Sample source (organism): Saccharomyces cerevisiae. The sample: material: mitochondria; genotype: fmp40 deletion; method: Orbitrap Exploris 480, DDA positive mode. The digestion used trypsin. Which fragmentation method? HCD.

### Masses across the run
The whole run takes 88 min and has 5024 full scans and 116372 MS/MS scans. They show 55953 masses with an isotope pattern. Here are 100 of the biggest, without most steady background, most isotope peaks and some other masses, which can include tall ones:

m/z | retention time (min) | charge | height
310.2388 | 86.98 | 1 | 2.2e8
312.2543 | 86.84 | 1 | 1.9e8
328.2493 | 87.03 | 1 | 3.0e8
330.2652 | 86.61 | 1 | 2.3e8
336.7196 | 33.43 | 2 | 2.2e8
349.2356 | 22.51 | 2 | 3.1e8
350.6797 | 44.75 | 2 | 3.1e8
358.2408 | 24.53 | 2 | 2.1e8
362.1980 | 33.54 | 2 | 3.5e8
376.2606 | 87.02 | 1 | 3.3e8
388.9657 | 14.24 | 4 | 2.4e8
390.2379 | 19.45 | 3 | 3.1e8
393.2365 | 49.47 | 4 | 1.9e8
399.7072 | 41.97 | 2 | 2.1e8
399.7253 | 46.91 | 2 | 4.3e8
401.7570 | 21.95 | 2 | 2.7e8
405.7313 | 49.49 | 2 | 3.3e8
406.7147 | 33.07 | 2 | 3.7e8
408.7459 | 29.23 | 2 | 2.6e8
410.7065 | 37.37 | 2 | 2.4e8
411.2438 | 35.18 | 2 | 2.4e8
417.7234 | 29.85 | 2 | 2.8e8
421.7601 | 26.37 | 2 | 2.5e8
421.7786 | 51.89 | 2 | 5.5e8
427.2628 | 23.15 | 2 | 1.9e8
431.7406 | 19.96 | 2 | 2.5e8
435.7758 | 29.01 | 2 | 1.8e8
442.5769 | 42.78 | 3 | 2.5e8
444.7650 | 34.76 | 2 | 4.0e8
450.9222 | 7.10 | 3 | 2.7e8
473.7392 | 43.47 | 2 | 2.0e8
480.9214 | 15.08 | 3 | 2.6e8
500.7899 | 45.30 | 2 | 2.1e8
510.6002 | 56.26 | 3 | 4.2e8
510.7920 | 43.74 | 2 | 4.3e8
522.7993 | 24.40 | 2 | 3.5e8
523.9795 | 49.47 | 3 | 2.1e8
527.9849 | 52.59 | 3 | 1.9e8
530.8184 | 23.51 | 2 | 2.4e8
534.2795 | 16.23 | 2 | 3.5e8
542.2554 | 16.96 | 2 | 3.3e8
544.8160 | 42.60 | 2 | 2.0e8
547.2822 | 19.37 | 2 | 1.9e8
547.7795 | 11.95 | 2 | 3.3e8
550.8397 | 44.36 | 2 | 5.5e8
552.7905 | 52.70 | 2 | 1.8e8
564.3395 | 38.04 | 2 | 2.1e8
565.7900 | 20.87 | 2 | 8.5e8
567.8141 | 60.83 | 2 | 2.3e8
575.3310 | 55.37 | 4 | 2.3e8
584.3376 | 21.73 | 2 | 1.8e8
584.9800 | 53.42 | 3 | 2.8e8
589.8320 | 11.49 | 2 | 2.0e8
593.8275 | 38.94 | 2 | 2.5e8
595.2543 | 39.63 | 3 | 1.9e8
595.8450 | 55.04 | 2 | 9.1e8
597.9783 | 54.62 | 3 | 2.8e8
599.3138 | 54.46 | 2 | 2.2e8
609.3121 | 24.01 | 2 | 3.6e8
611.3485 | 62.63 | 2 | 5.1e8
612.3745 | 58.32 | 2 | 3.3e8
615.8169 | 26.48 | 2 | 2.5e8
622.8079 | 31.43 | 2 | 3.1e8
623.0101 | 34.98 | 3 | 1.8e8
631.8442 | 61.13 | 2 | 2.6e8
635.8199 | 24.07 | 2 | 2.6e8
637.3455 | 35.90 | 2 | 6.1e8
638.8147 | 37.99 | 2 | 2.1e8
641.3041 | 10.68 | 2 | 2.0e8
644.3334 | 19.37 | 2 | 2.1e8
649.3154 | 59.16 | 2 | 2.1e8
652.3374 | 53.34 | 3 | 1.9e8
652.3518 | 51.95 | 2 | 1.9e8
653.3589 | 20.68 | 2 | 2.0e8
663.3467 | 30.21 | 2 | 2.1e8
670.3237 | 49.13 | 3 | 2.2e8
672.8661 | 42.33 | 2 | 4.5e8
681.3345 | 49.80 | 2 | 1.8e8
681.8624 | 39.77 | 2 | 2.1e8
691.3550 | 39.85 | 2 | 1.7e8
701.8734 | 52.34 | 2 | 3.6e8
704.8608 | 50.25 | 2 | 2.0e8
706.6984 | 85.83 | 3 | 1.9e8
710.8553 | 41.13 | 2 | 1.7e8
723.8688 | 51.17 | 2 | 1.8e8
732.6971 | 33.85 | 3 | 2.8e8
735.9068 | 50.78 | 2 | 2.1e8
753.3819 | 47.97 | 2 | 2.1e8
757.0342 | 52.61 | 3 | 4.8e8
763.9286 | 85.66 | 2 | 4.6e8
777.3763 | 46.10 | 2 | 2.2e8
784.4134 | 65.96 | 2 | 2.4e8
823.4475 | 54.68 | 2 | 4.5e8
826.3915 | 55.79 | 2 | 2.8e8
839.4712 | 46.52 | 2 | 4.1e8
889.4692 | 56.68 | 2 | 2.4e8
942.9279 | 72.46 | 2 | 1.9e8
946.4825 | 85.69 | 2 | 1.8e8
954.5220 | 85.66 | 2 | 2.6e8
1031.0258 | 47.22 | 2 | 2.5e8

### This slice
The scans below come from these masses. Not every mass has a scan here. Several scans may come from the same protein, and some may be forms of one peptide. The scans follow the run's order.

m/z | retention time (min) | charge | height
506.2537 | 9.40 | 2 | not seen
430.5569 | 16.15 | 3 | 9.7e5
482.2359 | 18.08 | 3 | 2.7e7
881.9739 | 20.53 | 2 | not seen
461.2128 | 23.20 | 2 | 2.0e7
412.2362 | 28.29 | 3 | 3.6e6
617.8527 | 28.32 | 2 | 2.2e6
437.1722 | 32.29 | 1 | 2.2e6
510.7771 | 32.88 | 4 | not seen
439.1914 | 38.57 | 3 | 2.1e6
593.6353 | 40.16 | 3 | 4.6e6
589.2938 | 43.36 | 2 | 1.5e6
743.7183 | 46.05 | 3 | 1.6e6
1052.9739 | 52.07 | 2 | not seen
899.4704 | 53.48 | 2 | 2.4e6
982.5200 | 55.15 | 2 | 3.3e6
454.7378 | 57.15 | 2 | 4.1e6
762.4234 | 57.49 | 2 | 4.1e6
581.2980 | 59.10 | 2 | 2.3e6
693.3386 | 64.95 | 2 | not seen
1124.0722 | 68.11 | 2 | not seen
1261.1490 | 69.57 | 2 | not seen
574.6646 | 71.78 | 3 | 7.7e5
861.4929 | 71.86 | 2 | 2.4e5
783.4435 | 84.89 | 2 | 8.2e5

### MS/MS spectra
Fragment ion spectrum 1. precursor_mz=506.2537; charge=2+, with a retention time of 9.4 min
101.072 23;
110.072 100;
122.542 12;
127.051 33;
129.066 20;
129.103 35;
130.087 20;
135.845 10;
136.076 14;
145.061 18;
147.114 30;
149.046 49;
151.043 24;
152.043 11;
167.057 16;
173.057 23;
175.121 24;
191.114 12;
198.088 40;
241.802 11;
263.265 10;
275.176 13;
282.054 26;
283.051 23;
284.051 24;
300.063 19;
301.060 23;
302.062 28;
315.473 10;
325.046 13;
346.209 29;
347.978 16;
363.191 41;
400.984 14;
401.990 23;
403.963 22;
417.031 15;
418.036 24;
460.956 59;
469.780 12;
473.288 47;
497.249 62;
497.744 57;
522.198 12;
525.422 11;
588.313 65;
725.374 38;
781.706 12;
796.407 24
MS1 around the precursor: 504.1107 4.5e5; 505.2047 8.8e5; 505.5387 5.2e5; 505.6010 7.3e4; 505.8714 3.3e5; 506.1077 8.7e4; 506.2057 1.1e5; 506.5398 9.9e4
Peptide: QSAHDAINR
Match confidence: very strong, 99%
Protein: Long-chain-fatty-acid--CoA ligase 1 (FAA1, P30624)
Ions assigned: 110.072 = imm(H); 588.313 = y5; 497.249 = p-H2O++; 497.744 = p-NH3++; 473.288 = y4; 363.191 = y6++; 198.088 = b2-H2O; 725.374 = y6; 796.407 = y7; 175.121 = y1; 101.072 = a1; 522.198 = b5-NH3

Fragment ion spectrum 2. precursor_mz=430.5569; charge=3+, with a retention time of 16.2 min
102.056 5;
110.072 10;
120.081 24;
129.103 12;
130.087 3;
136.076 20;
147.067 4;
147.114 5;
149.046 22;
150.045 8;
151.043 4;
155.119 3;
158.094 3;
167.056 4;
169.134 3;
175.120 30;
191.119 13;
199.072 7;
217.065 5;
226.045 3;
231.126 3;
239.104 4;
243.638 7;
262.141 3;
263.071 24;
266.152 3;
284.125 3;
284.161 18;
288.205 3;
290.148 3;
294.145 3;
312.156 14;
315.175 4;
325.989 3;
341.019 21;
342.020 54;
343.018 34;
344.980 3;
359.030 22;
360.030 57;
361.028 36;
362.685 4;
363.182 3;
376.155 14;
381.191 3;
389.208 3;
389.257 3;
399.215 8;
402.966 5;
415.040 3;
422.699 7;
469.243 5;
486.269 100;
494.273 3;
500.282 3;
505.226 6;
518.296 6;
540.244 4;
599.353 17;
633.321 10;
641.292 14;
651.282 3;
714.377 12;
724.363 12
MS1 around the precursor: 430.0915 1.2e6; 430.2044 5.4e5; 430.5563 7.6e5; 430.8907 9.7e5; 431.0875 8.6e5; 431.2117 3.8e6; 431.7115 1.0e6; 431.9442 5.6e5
Peptide: DKHLYDETIR
Match confidence: strong, 90%
Protein: Mitochondrial translation optimization protein 1 (MTO1, P53070)
Ions assigned: 175.120 = y1; 136.076 = imm(Y); 633.321 = y5; 110.072 = imm(H); 518.296 = y4; 102.056 = imm(E); 389.257 = y3; 288.205 = y2; 381.191 = b3; 494.273 = b4; 500.282 = y4-H2O; 158.094 = y1-NH3; 363.182 = b3-H2O
Likely also present: M[Oxidation]DLPVDR [z=2] - 263.071 = b2; 290.148 = y2; 376.155 = b3; 486.269 = y4; 599.353 = y5; 714.377 = y6

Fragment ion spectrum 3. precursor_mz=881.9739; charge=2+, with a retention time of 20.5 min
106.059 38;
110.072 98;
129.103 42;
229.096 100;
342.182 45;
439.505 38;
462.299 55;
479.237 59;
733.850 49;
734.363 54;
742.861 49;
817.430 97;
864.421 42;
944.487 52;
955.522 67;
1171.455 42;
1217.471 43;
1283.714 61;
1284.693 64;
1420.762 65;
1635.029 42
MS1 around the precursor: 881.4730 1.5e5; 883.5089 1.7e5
Peptide: NNLHQSIHIQDTTIK isolated at M+1
Match confidence: strong, 90%
Protein: Mitochondrial translation optimization protein 1 (MTO1, P53070)
Ions assigned: 229.096 = b2; 110.072 = imm(H); 955.522 = y8; 1420.762 = y12; 1283.714 = y11; 479.237 = b4; 462.299 = y4; 944.487 = b8; 742.861 = b13-H2O++; 342.182 = b3; 129.103 = y1-H2O

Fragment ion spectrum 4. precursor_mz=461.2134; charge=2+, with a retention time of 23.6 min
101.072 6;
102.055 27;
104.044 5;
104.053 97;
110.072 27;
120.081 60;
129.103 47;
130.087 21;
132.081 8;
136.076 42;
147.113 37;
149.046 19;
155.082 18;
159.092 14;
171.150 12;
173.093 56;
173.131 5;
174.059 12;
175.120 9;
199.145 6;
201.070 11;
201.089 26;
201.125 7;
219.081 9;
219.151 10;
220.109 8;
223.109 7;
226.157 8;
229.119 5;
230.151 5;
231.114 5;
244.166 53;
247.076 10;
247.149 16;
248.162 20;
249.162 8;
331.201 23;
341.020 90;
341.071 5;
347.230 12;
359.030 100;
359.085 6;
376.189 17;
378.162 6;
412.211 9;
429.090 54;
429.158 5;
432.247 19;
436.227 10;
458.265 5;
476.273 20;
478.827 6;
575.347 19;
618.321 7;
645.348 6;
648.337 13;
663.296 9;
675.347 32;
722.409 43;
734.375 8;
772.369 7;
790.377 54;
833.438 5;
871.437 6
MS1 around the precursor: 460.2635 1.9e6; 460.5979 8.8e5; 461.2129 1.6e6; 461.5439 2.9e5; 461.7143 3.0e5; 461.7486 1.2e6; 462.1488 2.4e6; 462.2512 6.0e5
Peptide: none found

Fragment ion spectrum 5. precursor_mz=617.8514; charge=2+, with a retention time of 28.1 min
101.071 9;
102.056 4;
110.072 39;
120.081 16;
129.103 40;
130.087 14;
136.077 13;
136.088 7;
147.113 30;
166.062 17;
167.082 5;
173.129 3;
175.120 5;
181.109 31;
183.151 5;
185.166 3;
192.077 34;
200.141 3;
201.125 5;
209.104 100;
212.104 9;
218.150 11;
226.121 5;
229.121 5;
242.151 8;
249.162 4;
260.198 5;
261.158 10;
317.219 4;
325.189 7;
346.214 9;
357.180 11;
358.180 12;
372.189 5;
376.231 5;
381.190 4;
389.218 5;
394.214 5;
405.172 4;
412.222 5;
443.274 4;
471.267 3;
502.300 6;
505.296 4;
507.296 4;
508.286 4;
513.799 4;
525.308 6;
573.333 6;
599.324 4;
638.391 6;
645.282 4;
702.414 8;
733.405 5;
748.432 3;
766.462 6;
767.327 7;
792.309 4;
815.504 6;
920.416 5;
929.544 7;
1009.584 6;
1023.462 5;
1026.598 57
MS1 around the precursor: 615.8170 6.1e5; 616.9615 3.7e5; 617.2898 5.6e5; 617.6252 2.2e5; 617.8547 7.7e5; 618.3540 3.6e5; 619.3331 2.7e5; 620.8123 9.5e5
Peptide: AHPNLSLLQNK
Match confidence: very strong, 99%
Protein: Mitochondrial translation optimization protein 1 (MTO1, P53070)
Ions assigned: 209.104 = b2; 1026.598 = y9; 129.103 = y1-H2O; 110.072 = imm(H); 181.109 = a2; 147.113 = y1; 130.087 = y1-NH3; 261.158 = y2; 101.071 = imm(Q); 212.104 = int. PN; 242.151 = int. LQ; 702.414 = y6; 325.189 = int. PNL; 929.544 = y8; 1009.584 = y9-NH3; 573.333 = y10-H2O++; 502.300 = y4; 525.308 = int. PNLSL; 815.504 = y7; 638.391 = int. PNLSLL; 201.125 = int. LS; 389.218 = y3; 412.222 = int. PNLS; 733.405 = b7; 372.189 = y3-NH3; 513.799 = y9++; 505.296 = y9-NH3++; 173.129 = int. LS-CO

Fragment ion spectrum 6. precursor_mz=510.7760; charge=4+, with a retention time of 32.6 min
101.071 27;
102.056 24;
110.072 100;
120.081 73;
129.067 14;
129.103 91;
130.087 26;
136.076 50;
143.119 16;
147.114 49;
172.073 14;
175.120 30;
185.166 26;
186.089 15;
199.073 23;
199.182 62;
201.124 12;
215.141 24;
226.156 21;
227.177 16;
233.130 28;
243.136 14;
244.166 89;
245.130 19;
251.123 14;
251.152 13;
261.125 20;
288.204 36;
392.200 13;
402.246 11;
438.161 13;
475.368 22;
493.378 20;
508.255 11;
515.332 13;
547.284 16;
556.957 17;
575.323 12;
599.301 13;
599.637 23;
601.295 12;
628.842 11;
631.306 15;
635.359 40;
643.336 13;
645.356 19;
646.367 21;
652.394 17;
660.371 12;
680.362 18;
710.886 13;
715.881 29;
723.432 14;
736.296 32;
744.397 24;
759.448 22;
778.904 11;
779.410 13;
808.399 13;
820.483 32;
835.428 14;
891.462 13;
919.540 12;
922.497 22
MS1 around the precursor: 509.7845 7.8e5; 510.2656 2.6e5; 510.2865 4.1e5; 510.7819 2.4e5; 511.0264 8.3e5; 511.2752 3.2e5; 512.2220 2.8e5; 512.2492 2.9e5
Peptide: LLEQHYAEHVGKPFFPK
Match confidence: very strong, 99%
Protein: Nucleoside diphosphate kinase (YNK1, P36010)
Ions assigned: 110.072 = imm(H); 129.103 = y1-H2O; 244.166 = y2; 120.081 = imm(F); 199.182 = a2; 136.076 = imm(Y); 147.114 = y1; 635.359 = y5; 820.483 = y7; 101.071 = imm(Q); 130.087 = y1-NH3; 102.056 = imm(E); 599.637 = b15+++; 226.156 = y2-H2O; 227.177 = b2; 779.410 = y13++ iso1; 392.200 = int. PFF; 919.540 = y8; 508.255 = int. LEQH; 778.904 = y13++; 628.842 = y11++

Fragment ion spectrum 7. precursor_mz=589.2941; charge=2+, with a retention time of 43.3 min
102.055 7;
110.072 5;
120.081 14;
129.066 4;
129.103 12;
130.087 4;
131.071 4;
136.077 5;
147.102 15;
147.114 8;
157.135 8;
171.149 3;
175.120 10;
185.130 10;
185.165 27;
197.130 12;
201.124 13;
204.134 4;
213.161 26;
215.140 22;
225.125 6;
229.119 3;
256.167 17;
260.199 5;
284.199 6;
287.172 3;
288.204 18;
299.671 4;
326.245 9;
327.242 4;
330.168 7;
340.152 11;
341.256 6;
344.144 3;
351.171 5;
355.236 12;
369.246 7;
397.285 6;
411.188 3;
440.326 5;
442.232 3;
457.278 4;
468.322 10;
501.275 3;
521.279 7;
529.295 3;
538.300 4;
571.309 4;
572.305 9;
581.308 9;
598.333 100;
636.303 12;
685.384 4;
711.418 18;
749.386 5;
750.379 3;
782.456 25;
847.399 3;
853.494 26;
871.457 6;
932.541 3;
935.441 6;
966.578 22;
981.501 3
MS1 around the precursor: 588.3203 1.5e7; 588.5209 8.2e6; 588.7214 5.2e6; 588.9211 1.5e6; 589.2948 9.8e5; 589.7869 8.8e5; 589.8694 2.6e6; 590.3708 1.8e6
Peptide: EIDALDGLM[Oxidation]GK
Match confidence: very strong, 99%
Protein: Mitochondrial translation optimization protein 1 (MTO1, P53070)
Ions assigned: 215.140 = a2; 636.303 = y6; 129.103 = y1-H2O; 340.152 = b3-H2O; 572.305 = y6-CH4SO; 147.114 = y1; 330.168 = a3; 521.279 = y5; 102.055 = a1; 225.125 = b2-H2O; 871.457 = y9-CH4SO; 351.171 = y3; 749.386 = y7; 130.087 = y1-NH3; 457.278 = y5-CH4SO; 204.134 = y2; 411.188 = b4-H2O; 287.172 = y3-CH4SO
Likely also present: LVLAAIPPTQR [z=2] - 175.120 = y1; 213.161 = b2; 326.245 = b3; 397.285 = b4; 468.322 = b5; 501.275 = y4; 598.333 = y5; 711.418 = y6; 782.456 = y7; 853.494 = y8; 966.578 = y9

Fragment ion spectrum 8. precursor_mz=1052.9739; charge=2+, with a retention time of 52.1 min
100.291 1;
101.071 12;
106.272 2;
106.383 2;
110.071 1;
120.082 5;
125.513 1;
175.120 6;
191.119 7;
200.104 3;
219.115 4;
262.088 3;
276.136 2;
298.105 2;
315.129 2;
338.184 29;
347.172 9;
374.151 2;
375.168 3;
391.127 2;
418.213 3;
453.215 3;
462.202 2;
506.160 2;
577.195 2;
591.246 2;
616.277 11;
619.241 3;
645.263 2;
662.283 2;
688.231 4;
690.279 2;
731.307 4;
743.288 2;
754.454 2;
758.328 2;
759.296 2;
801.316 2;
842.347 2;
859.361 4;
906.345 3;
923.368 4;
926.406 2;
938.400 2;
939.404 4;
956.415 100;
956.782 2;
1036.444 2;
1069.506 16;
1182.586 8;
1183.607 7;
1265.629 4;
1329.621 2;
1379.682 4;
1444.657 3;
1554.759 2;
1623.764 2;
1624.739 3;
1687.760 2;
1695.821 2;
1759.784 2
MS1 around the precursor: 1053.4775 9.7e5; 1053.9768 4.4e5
Peptide: AFQADENM[Oxidation]LLPQDYDYR
Match confidence: very strong, 99%
Protein: Mitochondrial translation optimization protein 1 (MTO1, P53070)
Ions assigned: 956.415 = y7; 338.184 = y2; 1069.506 = y8; 101.071 = imm(Q); 616.277 = y4; 347.172 = b3; 1182.586 = y9; 191.119 = a2; 175.120 = y1; 120.082 = imm(F); 219.115 = b2; 731.307 = y5; 923.368 = b8; 939.404 = y7-NH3; 1265.629 = y10-CH4SO; 859.361 = y6; 200.104 = int. QA; 619.241 = int. PQDYD; 453.215 = y3; 262.088 = int. NM[Oxidation]; 906.345 = b8-NH3; 418.213 = b4; 1036.444 = b9; 662.283 = b6; 276.136 = int. FQ; 1329.621 = y10; 645.263 = b6-NH3; 938.400 = y7-H2O; 842.347 = y6-NH3; 759.296 = b7-NH3; 1687.760 = y13; 506.160 = int. DENM[Oxidation]; 462.202 = int. FQAD; 758.328 = b7-H2O

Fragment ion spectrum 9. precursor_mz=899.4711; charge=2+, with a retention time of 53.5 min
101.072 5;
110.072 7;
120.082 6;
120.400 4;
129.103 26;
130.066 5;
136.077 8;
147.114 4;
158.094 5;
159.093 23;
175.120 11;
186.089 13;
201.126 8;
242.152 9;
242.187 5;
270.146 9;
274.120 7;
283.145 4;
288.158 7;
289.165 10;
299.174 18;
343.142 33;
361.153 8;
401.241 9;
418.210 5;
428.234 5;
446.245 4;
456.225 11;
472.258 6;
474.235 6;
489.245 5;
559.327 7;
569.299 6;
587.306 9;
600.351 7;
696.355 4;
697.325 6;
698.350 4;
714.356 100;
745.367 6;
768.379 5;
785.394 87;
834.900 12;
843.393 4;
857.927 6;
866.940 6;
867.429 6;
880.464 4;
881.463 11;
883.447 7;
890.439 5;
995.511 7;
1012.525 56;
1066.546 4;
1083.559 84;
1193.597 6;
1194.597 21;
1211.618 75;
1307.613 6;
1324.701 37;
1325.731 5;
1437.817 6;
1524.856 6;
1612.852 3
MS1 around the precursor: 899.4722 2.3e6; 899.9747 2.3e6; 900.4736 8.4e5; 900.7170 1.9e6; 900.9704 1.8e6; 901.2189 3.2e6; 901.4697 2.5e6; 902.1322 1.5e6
Peptide: WSSLLQANIAPQAENR
Match confidence: very strong, 99%
Protein: Mitochondrial translation optimization protein 1 (MTO1, P53070)
Ions assigned: 714.356 = y6; 785.394 = y7; 1083.559 = y10; 1211.618 = y11; 1012.525 = y9; 1324.701 = y12; 343.142 = b3-H2O; 159.093 = imm(W); 1194.597 = y11-NH3; 299.174 = int. ANI; 186.089 = int. AN; 456.225 = b4-H2O; 175.120 = y1; 289.165 = y2; 242.152 = int. LQ; 401.241 = int. SSLL; 270.146 = int. SSL-H2O; 361.153 = b3; 201.126 = int. SL; 288.158 = int. SSL; 274.120 = b2; 474.235 = b4; 697.325 = y6-NH3; 1193.597 = y11-H2O; 489.245 = y4; 101.072 = imm(Q); 158.094 = y1-NH3; 418.210 = y3; 698.350 = b6-NH3; 446.245 = a4; 880.464 = y8-H2O

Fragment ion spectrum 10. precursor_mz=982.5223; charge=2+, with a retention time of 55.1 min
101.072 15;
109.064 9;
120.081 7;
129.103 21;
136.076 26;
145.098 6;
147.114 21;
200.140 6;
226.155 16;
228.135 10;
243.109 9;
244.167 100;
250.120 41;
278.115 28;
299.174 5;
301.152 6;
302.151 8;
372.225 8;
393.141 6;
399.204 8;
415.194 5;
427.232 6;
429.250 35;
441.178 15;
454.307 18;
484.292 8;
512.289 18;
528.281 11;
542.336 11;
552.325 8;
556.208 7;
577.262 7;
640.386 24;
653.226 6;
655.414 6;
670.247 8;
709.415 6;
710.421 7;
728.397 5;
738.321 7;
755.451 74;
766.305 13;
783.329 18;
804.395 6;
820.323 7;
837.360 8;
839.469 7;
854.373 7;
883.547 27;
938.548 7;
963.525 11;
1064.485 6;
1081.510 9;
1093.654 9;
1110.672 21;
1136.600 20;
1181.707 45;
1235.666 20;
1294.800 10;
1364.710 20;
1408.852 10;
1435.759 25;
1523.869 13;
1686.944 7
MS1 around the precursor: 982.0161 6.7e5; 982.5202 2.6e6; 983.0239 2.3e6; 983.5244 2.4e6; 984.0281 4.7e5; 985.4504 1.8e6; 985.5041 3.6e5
Peptide: NYYDNLAQVKPGFPIPK
Match confidence: very strong, 99%
Protein: Uncharacterized mitochondrial outer membrane protein YDR381C-A (YDR381C-A, Q3E6R5)
Ions assigned: 244.167 = y2; 755.451 = y7; 1181.707 = y11; 250.120 = a2; 278.115 = b2; 883.547 = y8; 136.076 = imm(Y); 1110.672 = y10; 129.103 = y1-H2O; 147.114 = y1; 783.329 = b6; 512.289 = int. PGFPI; 454.307 = y4; 226.155 = y2-H2O; 441.178 = b3; 101.072 = imm(Q); 1523.869 = y14; 766.305 = b6-NH3; 228.135 = int. NL; 1294.800 = y12; 1408.852 = y13; 1093.654 = y10-NH3; 1081.510 = b9; 837.360 = b7-NH3; 302.151 = int. PGF; 670.247 = b5; 399.204 = int. PGFP; 1686.944 = y15; 120.081 = imm(F); 556.208 = b4; 854.373 = b7; 1064.485 = b9-NH3; 653.226 = b5-NH3; 200.140 = int. NL-CO; 393.141 = int. YDN; 804.395 = b14++; 427.232 = int. NLAQ; 299.174 = int. NLA

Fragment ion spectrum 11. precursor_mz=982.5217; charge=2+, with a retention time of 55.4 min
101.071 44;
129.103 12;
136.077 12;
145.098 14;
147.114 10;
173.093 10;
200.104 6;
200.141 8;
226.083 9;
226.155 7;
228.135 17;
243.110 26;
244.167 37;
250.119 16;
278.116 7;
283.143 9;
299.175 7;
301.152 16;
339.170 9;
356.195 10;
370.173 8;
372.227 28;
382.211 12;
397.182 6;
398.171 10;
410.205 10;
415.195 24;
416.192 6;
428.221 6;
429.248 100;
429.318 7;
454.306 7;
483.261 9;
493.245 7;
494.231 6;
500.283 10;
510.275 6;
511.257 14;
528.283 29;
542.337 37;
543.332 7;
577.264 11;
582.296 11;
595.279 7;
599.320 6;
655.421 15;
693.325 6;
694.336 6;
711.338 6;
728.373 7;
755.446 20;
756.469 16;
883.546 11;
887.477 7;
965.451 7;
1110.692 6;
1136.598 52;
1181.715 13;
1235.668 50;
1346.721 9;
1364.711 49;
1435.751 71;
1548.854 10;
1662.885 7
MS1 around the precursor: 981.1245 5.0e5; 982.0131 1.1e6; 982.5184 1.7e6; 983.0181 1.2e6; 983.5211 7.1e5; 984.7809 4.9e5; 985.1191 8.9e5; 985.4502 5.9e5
Same precursor as scan 10 and at about the same time. Recurring here: scan 10's b2, y1, y2, y4, y7, y8 and y11.
Peptide: NYYDNLAQVKPGFPIPK
Match confidence: strong, 90%
Protein: Uncharacterized mitochondrial outer membrane protein YDR381C-A (YDR381C-A, Q3E6R5)
Ions assigned: 101.071 = imm(Q); 244.167 = y2; 755.446 = y7; 250.119 = a2; 1181.715 = y11; 129.103 = y1-H2O; 136.077 = imm(Y); 883.546 = y8; 147.114 = y1; 278.116 = b2; 454.306 = y4; 226.155 = y2-H2O

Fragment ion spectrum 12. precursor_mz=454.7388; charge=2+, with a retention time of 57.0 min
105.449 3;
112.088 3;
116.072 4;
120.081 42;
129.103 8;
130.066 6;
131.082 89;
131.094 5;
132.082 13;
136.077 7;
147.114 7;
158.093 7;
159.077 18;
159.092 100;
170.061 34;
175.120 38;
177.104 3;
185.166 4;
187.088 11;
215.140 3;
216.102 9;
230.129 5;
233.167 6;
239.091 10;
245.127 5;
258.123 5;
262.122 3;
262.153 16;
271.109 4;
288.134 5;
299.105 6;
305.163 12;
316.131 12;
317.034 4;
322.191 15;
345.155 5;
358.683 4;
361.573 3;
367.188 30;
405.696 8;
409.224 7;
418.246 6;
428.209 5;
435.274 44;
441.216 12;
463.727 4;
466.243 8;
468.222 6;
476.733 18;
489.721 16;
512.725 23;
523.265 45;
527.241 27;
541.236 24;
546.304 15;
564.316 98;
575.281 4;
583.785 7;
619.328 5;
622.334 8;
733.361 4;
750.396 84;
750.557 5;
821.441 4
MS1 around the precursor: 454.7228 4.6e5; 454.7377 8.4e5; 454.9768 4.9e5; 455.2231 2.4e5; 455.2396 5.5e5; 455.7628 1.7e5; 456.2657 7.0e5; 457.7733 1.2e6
Peptide: SAWEIFR
Match confidence: very strong, 99%
Protein: Mitochondrial translation optimization protein 1 (MTO1, P53070)
Ions assigned: 159.092 = imm(W); 564.316 = y4; 131.082 = a2; 750.396 = y5; 435.274 = y3; 120.081 = imm(F); 175.120 = y1; 367.188 = y5-NH3++; 159.077 = b2; 322.191 = y2; 546.304 = y4-H2O; 305.163 = y2-NH3; 316.131 = int. WE; 158.093 = y1-NH3; 418.246 = y3-NH3; 288.134 = int. WE-CO; 258.123 = int. AW; 230.129 = int. AW-CO; 345.155 = b3; 821.441 = y6; 112.088 = imm(R-NH3)

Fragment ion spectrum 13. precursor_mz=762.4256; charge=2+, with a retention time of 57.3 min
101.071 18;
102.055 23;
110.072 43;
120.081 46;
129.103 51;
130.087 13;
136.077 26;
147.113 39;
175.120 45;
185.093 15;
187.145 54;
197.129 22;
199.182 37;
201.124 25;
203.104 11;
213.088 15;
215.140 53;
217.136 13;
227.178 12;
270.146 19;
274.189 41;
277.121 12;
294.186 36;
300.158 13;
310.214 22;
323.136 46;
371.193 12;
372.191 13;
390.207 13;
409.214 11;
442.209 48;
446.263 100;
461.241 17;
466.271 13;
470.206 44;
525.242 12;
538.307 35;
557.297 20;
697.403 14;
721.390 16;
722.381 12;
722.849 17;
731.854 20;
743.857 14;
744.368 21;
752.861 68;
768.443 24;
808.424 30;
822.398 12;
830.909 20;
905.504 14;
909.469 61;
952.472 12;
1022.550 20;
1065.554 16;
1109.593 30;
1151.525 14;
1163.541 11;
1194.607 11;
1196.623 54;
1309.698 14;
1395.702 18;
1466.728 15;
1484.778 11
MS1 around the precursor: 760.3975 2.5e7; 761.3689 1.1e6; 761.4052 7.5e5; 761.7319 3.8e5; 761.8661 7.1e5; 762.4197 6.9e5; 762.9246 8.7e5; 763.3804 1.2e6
Peptide: LTISSLTSFQPTTK
Match confidence: very strong, 99%
Protein: Mitochondrial translation optimization protein 1 (MTO1, P53070)
Ions assigned: 446.263 = y4; 909.469 = y8; 1196.623 = y11; 187.145 = a2; 215.140 = b2; 129.103 = y1-H2O; 120.081 = imm(F); 147.113 = y1; 808.424 = y7; 1109.593 = y10; 310.214 = b3-H2O; 197.129 = b2-H2O; 557.297 = y5-NH3; 1022.550 = y9; 101.071 = imm(Q); 721.390 = y6; 1309.698 = y12; 300.158 = int. PTT; 130.087 = y1-NH3

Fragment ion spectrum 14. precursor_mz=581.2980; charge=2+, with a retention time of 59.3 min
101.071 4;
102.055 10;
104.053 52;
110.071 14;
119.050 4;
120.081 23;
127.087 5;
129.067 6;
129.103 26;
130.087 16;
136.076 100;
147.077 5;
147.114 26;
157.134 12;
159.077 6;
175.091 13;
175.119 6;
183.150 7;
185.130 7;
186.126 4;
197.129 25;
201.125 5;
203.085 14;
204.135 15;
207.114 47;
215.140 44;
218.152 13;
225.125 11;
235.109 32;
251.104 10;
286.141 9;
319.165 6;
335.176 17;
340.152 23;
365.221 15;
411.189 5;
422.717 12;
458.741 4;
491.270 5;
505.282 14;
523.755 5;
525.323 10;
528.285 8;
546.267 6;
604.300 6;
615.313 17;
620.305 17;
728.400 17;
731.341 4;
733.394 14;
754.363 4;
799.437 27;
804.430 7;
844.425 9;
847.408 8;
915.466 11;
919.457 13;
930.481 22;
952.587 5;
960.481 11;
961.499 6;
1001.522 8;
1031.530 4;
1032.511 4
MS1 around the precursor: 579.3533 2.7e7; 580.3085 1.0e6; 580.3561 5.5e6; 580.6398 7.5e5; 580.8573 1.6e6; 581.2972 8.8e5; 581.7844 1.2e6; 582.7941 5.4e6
Against scan 7, this peptide measures about 15.99 Da lighter. Recurring here: scan 7's y1 and y2. Moved by the same mass: scan 7's y3 to 335.176, y5 to 505.282, y6 to 620.305, y7 to 733.394.
Peptide: EIDALDGLMGK
Match confidence: very strong, 99%
Protein: Mitochondrial translation optimization protein 1 (MTO1, P53070)
Ions assigned: 104.053 = imm(M); 215.140 = a2; 129.103 = y1-H2O; 147.114 = y1; 340.152 = b3-H2O; 335.176 = y3; 620.305 = y6; 130.087 = y1-NH3; 204.135 = y2; 505.282 = y5; 733.394 = y7; 919.457 = y9; 225.125 = b2-H2O; 102.055 = a1; 286.141 = int. LDG; 804.430 = y8; 411.189 = b4-H2O

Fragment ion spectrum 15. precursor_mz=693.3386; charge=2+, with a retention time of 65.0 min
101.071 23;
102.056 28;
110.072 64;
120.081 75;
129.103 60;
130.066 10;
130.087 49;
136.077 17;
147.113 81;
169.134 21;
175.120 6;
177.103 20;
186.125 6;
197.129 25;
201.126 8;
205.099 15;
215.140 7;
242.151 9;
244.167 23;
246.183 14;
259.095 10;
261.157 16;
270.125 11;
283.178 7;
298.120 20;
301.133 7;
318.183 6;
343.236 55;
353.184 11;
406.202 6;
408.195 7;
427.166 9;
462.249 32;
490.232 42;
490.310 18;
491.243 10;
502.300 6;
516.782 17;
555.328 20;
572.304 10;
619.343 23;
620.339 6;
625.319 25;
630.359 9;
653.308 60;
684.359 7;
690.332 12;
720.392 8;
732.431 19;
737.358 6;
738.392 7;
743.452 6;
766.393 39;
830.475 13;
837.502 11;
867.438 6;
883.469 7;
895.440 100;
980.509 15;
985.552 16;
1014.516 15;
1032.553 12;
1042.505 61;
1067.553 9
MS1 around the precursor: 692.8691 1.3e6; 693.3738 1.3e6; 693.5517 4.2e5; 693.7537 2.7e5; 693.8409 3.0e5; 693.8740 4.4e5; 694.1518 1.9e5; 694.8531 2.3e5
Peptide: [Gln->pyro-Glu]-QWEESLQQLNK
Match confidence: very strong, 99%
Protein: Mitochondrial import protein 2 (MIM2, Q3E798)
Ions assigned: 147.113 = y1; 129.103 = y1-H2O; 130.087 = y1-NH3; 102.056 = imm(E); 101.071 = imm(Q); 298.120 = b2; 261.157 = y2; 830.475 = y7; 270.125 = a2; 630.359 = y5; 427.166 = b3; 743.452 = y6; 502.300 = y4

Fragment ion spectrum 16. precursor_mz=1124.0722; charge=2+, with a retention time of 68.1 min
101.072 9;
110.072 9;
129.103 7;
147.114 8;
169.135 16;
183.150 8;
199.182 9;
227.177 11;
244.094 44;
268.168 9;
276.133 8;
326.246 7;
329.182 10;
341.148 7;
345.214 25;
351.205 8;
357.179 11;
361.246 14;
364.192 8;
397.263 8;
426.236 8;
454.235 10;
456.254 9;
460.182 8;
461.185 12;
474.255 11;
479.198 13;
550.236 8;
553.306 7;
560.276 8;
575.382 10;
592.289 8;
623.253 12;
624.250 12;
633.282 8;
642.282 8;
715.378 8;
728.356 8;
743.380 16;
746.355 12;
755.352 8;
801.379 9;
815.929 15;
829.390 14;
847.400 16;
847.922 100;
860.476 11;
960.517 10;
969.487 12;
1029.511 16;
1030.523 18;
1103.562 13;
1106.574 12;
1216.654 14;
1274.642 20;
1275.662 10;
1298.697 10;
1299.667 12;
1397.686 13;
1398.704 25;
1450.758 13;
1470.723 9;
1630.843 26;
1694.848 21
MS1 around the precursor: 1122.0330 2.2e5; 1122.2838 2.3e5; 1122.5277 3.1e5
Peptide: GDALPVPM[Oxidation]SFLNETVSVEPTK
Match confidence: very strong, 99%
Protein: Mitochondrial translation optimization protein 1 (MTO1, P53070)
Ions assigned: 847.922 = y15++; 244.094 = b3; 1630.843 = y15-CH4SO; 345.214 = y3; 1694.848 = y15; 815.929 = y15-CH4SO++; 1216.654 = y11; 1103.562 = y10; 479.198 = int. PM[Oxidation]SF; 1450.758 = y13; 860.476 = y8; 357.179 = b4; 474.255 = y4; 329.182 = a4; 454.235 = b5; 456.254 = y4-H2O; 1470.723 = b14-H2O; 147.114 = y1; 426.236 = a5; 129.103 = y1-H2O; 553.306 = b6

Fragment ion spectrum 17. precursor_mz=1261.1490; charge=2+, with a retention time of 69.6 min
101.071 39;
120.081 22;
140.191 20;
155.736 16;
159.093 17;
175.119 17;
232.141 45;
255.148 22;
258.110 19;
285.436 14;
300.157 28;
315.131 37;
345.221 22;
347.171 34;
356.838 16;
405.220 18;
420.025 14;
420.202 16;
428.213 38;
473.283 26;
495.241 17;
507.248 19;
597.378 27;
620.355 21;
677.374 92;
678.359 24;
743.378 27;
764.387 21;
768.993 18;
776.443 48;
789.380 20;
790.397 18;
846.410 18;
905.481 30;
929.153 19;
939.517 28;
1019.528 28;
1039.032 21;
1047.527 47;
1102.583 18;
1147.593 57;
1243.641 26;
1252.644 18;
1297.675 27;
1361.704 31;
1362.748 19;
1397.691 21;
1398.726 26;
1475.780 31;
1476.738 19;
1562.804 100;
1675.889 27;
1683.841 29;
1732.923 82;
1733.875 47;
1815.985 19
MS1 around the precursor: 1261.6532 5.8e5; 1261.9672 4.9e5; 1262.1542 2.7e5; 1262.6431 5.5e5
Peptide: IGEQPTYGISNTLQNEVGFQLGR
Match confidence: very strong, 99%
Protein: Mitochondrial translation optimization protein 1 (MTO1, P53070)
Ions assigned: 1562.804 = y14; 677.374 = y6; 1732.923 = y16; 1147.593 = y10; 776.443 = y7; 1047.527 = y19++; 232.141 = y2; 101.071 = imm(Q); 428.213 = b4; 315.131 = int. GEQ; 1361.704 = y12; 1475.780 = y13; 905.481 = y8; 300.157 = b3; 1019.528 = y9; 1675.889 = y15; 473.283 = y4; 1243.641 = y11-NH3; 120.081 = imm(F); 345.221 = y3; 620.355 = y5; 1039.032 = y19-NH3++; 789.380 = b7; 507.248 = b5-H2O; 258.110 = int. EQ; 846.410 = b8; 1252.644 = p-NH3++; 175.119 = y1
Likely also present: AFQAPPSISNFPQGTEAAPLGTAMTGSVDENVSIHLK [z=3] - 347.171 = b3; 597.378 = y5; 1297.675 = y12; 1398.726 = y13

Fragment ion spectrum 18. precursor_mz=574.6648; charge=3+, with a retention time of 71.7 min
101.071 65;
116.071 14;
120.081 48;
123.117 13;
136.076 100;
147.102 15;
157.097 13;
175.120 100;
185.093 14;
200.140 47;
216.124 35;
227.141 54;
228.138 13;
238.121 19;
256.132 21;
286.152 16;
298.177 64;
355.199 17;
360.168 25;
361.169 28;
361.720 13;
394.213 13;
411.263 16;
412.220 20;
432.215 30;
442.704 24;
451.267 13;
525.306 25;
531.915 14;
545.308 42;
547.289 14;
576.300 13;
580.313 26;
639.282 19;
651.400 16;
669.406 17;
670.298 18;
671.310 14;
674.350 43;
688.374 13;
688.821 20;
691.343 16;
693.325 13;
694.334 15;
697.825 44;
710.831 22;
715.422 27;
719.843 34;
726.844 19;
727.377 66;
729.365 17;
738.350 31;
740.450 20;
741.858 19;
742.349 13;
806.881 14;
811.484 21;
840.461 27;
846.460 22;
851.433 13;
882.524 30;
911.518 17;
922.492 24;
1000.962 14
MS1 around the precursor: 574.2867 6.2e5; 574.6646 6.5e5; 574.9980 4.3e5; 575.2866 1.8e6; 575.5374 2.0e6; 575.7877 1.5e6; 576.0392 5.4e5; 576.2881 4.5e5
Peptide: RIQGITAAALFELYR
Match confidence: very strong, 99%
Protein: Mitochondrial translation optimization protein 1 (MTO1, P53070)
Ions assigned: 136.076 = imm(Y); 175.120 = y1; 727.377 = y5; 101.071 = imm(Q); 120.081 = imm(F); 882.524 = b9; 840.461 = y6; 580.313 = y4; 811.484 = b8; 412.220 = y6-NH3++; 740.450 = b7; 669.406 = b6; 651.400 = b6-H2O; 451.267 = y3; 361.720 = b7-H2O++; 228.138 = b4++

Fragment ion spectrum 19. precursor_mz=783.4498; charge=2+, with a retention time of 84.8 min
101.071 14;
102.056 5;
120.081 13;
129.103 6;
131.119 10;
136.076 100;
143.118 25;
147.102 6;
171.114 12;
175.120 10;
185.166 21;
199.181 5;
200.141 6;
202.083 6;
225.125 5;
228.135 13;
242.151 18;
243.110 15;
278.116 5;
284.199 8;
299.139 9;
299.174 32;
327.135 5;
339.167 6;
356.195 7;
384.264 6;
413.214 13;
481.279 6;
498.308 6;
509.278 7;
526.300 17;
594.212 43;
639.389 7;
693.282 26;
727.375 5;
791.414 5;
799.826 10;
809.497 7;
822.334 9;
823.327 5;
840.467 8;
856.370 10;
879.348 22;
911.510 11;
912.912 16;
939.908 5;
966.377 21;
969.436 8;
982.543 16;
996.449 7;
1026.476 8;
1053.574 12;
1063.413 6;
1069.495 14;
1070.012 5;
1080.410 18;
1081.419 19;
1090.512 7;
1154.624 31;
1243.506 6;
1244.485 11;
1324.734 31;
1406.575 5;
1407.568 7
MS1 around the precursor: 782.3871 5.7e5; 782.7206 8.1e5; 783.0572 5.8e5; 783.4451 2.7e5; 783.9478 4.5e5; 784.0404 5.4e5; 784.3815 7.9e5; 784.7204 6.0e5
Against scan 18, this peptide measures about 156.09 Da lighter. The peaks in common include scan 18's y1, y5 and y6.
Peptide: IQGITAAALFELYR
Match confidence: strong, 90%
Protein: Mitochondrial translation optimization protein 1 (MTO1, P53070)
Ions assigned: 136.076 = imm(Y); 299.174 = b3; 1154.624 = y10; 1324.734 = y12; 242.151 = b2; 982.543 = y8; 101.071 = imm(Q); 120.081 = imm(F); 1053.574 = y9; 911.510 = y7; 175.120 = y1; 840.467 = y6; 102.056 = imm(E); 225.125 = b2-NH3; 727.375 = y5

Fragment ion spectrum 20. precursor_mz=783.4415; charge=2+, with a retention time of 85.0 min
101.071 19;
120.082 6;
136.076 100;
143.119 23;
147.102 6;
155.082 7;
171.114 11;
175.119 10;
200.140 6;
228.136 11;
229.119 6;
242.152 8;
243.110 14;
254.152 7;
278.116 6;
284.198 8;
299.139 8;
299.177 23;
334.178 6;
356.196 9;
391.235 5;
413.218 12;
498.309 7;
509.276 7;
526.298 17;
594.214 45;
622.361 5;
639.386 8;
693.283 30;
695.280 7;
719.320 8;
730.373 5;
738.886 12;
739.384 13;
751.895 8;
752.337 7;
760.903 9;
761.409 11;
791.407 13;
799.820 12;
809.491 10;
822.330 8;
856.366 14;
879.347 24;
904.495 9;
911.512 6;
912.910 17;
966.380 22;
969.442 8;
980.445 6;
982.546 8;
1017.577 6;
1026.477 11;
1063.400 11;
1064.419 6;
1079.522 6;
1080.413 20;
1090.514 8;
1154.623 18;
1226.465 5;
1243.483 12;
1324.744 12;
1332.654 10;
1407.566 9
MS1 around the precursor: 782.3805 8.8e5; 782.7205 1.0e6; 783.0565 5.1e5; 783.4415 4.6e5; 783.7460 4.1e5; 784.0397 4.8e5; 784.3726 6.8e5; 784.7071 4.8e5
The same precursor as scan 19 and at about the same time. Shared peaks include that scan's b2, b3, y1, y7, y8, y10 and y12.
Peptide: IQGITAAALFELYR
Match confidence: strong, 90%
Protein: Mitochondrial translation optimization protein 1 (MTO1, P53070)
Ions assigned: 136.076 = imm(Y); 299.177 = b3; 101.071 = imm(Q); 1154.623 = y10; 1324.744 = y12; 175.119 = y1; 242.152 = b2; 982.546 = y8; 120.082 = imm(F); 911.512 = y7

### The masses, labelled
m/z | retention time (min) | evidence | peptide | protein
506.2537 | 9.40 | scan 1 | QSAHDAINR | FAA1
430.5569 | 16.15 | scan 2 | DKHLYDETIR | MTO1
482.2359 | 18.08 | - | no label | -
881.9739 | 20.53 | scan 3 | NNLHQSIHIQDTTIK isolated at M+1 | MTO1
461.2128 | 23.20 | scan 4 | no label | -
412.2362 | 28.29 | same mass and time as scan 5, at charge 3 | AHPNLSLLQNK | MTO1
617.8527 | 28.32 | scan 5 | AHPNLSLLQNK | MTO1
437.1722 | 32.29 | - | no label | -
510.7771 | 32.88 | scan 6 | LLEQHYAEHVGKPFFPK | YNK1
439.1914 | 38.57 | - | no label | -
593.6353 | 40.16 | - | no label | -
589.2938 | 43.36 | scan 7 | EIDALDGLM[Oxidation]GK | MTO1
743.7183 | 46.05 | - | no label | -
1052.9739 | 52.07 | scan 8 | AFQADENM[Oxidation]LLPQDYDYR | MTO1
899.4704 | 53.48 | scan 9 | WSSLLQANIAPQAENR | MTO1
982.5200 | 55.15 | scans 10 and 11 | NYYDNLAQVKPGFPIPK | YDR381C-A
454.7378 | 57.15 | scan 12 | SAWEIFR | MTO1
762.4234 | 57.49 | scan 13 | LTISSLTSFQPTTK | MTO1
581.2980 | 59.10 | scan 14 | EIDALDGLMGK | MTO1
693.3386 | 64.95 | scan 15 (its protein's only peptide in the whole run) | [Gln->pyro-Glu]-QWEESLQQLNK | MIM2 (rests on one peptide)
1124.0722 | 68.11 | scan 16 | GDALPVPM[Oxidation]SFLNETVSVEPTK | MTO1
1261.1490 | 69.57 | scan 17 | IGEQPTYGISNTLQNEVGFQLGR | MTO1
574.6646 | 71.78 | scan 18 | RIQGITAAALFELYR | MTO1
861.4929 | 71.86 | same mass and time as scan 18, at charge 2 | RIQGITAAALFELYR | MTO1
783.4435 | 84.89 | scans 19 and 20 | IQGITAAALFELYR | MTO1

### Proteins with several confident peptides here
- Scans 2, 3, 5, 7, 8, 9, 12, 13, 14, 16, 17, 18, 19 and 20: 12 peptides of Mitochondrial translation optimization protein 1 (MTO1, P53070). These scans cover residues 23-36, 92-102, 147-157, 213-235, 259-279, 298-312, 510-519, 531-553, 603-619 and 645-659 of its 669 residues.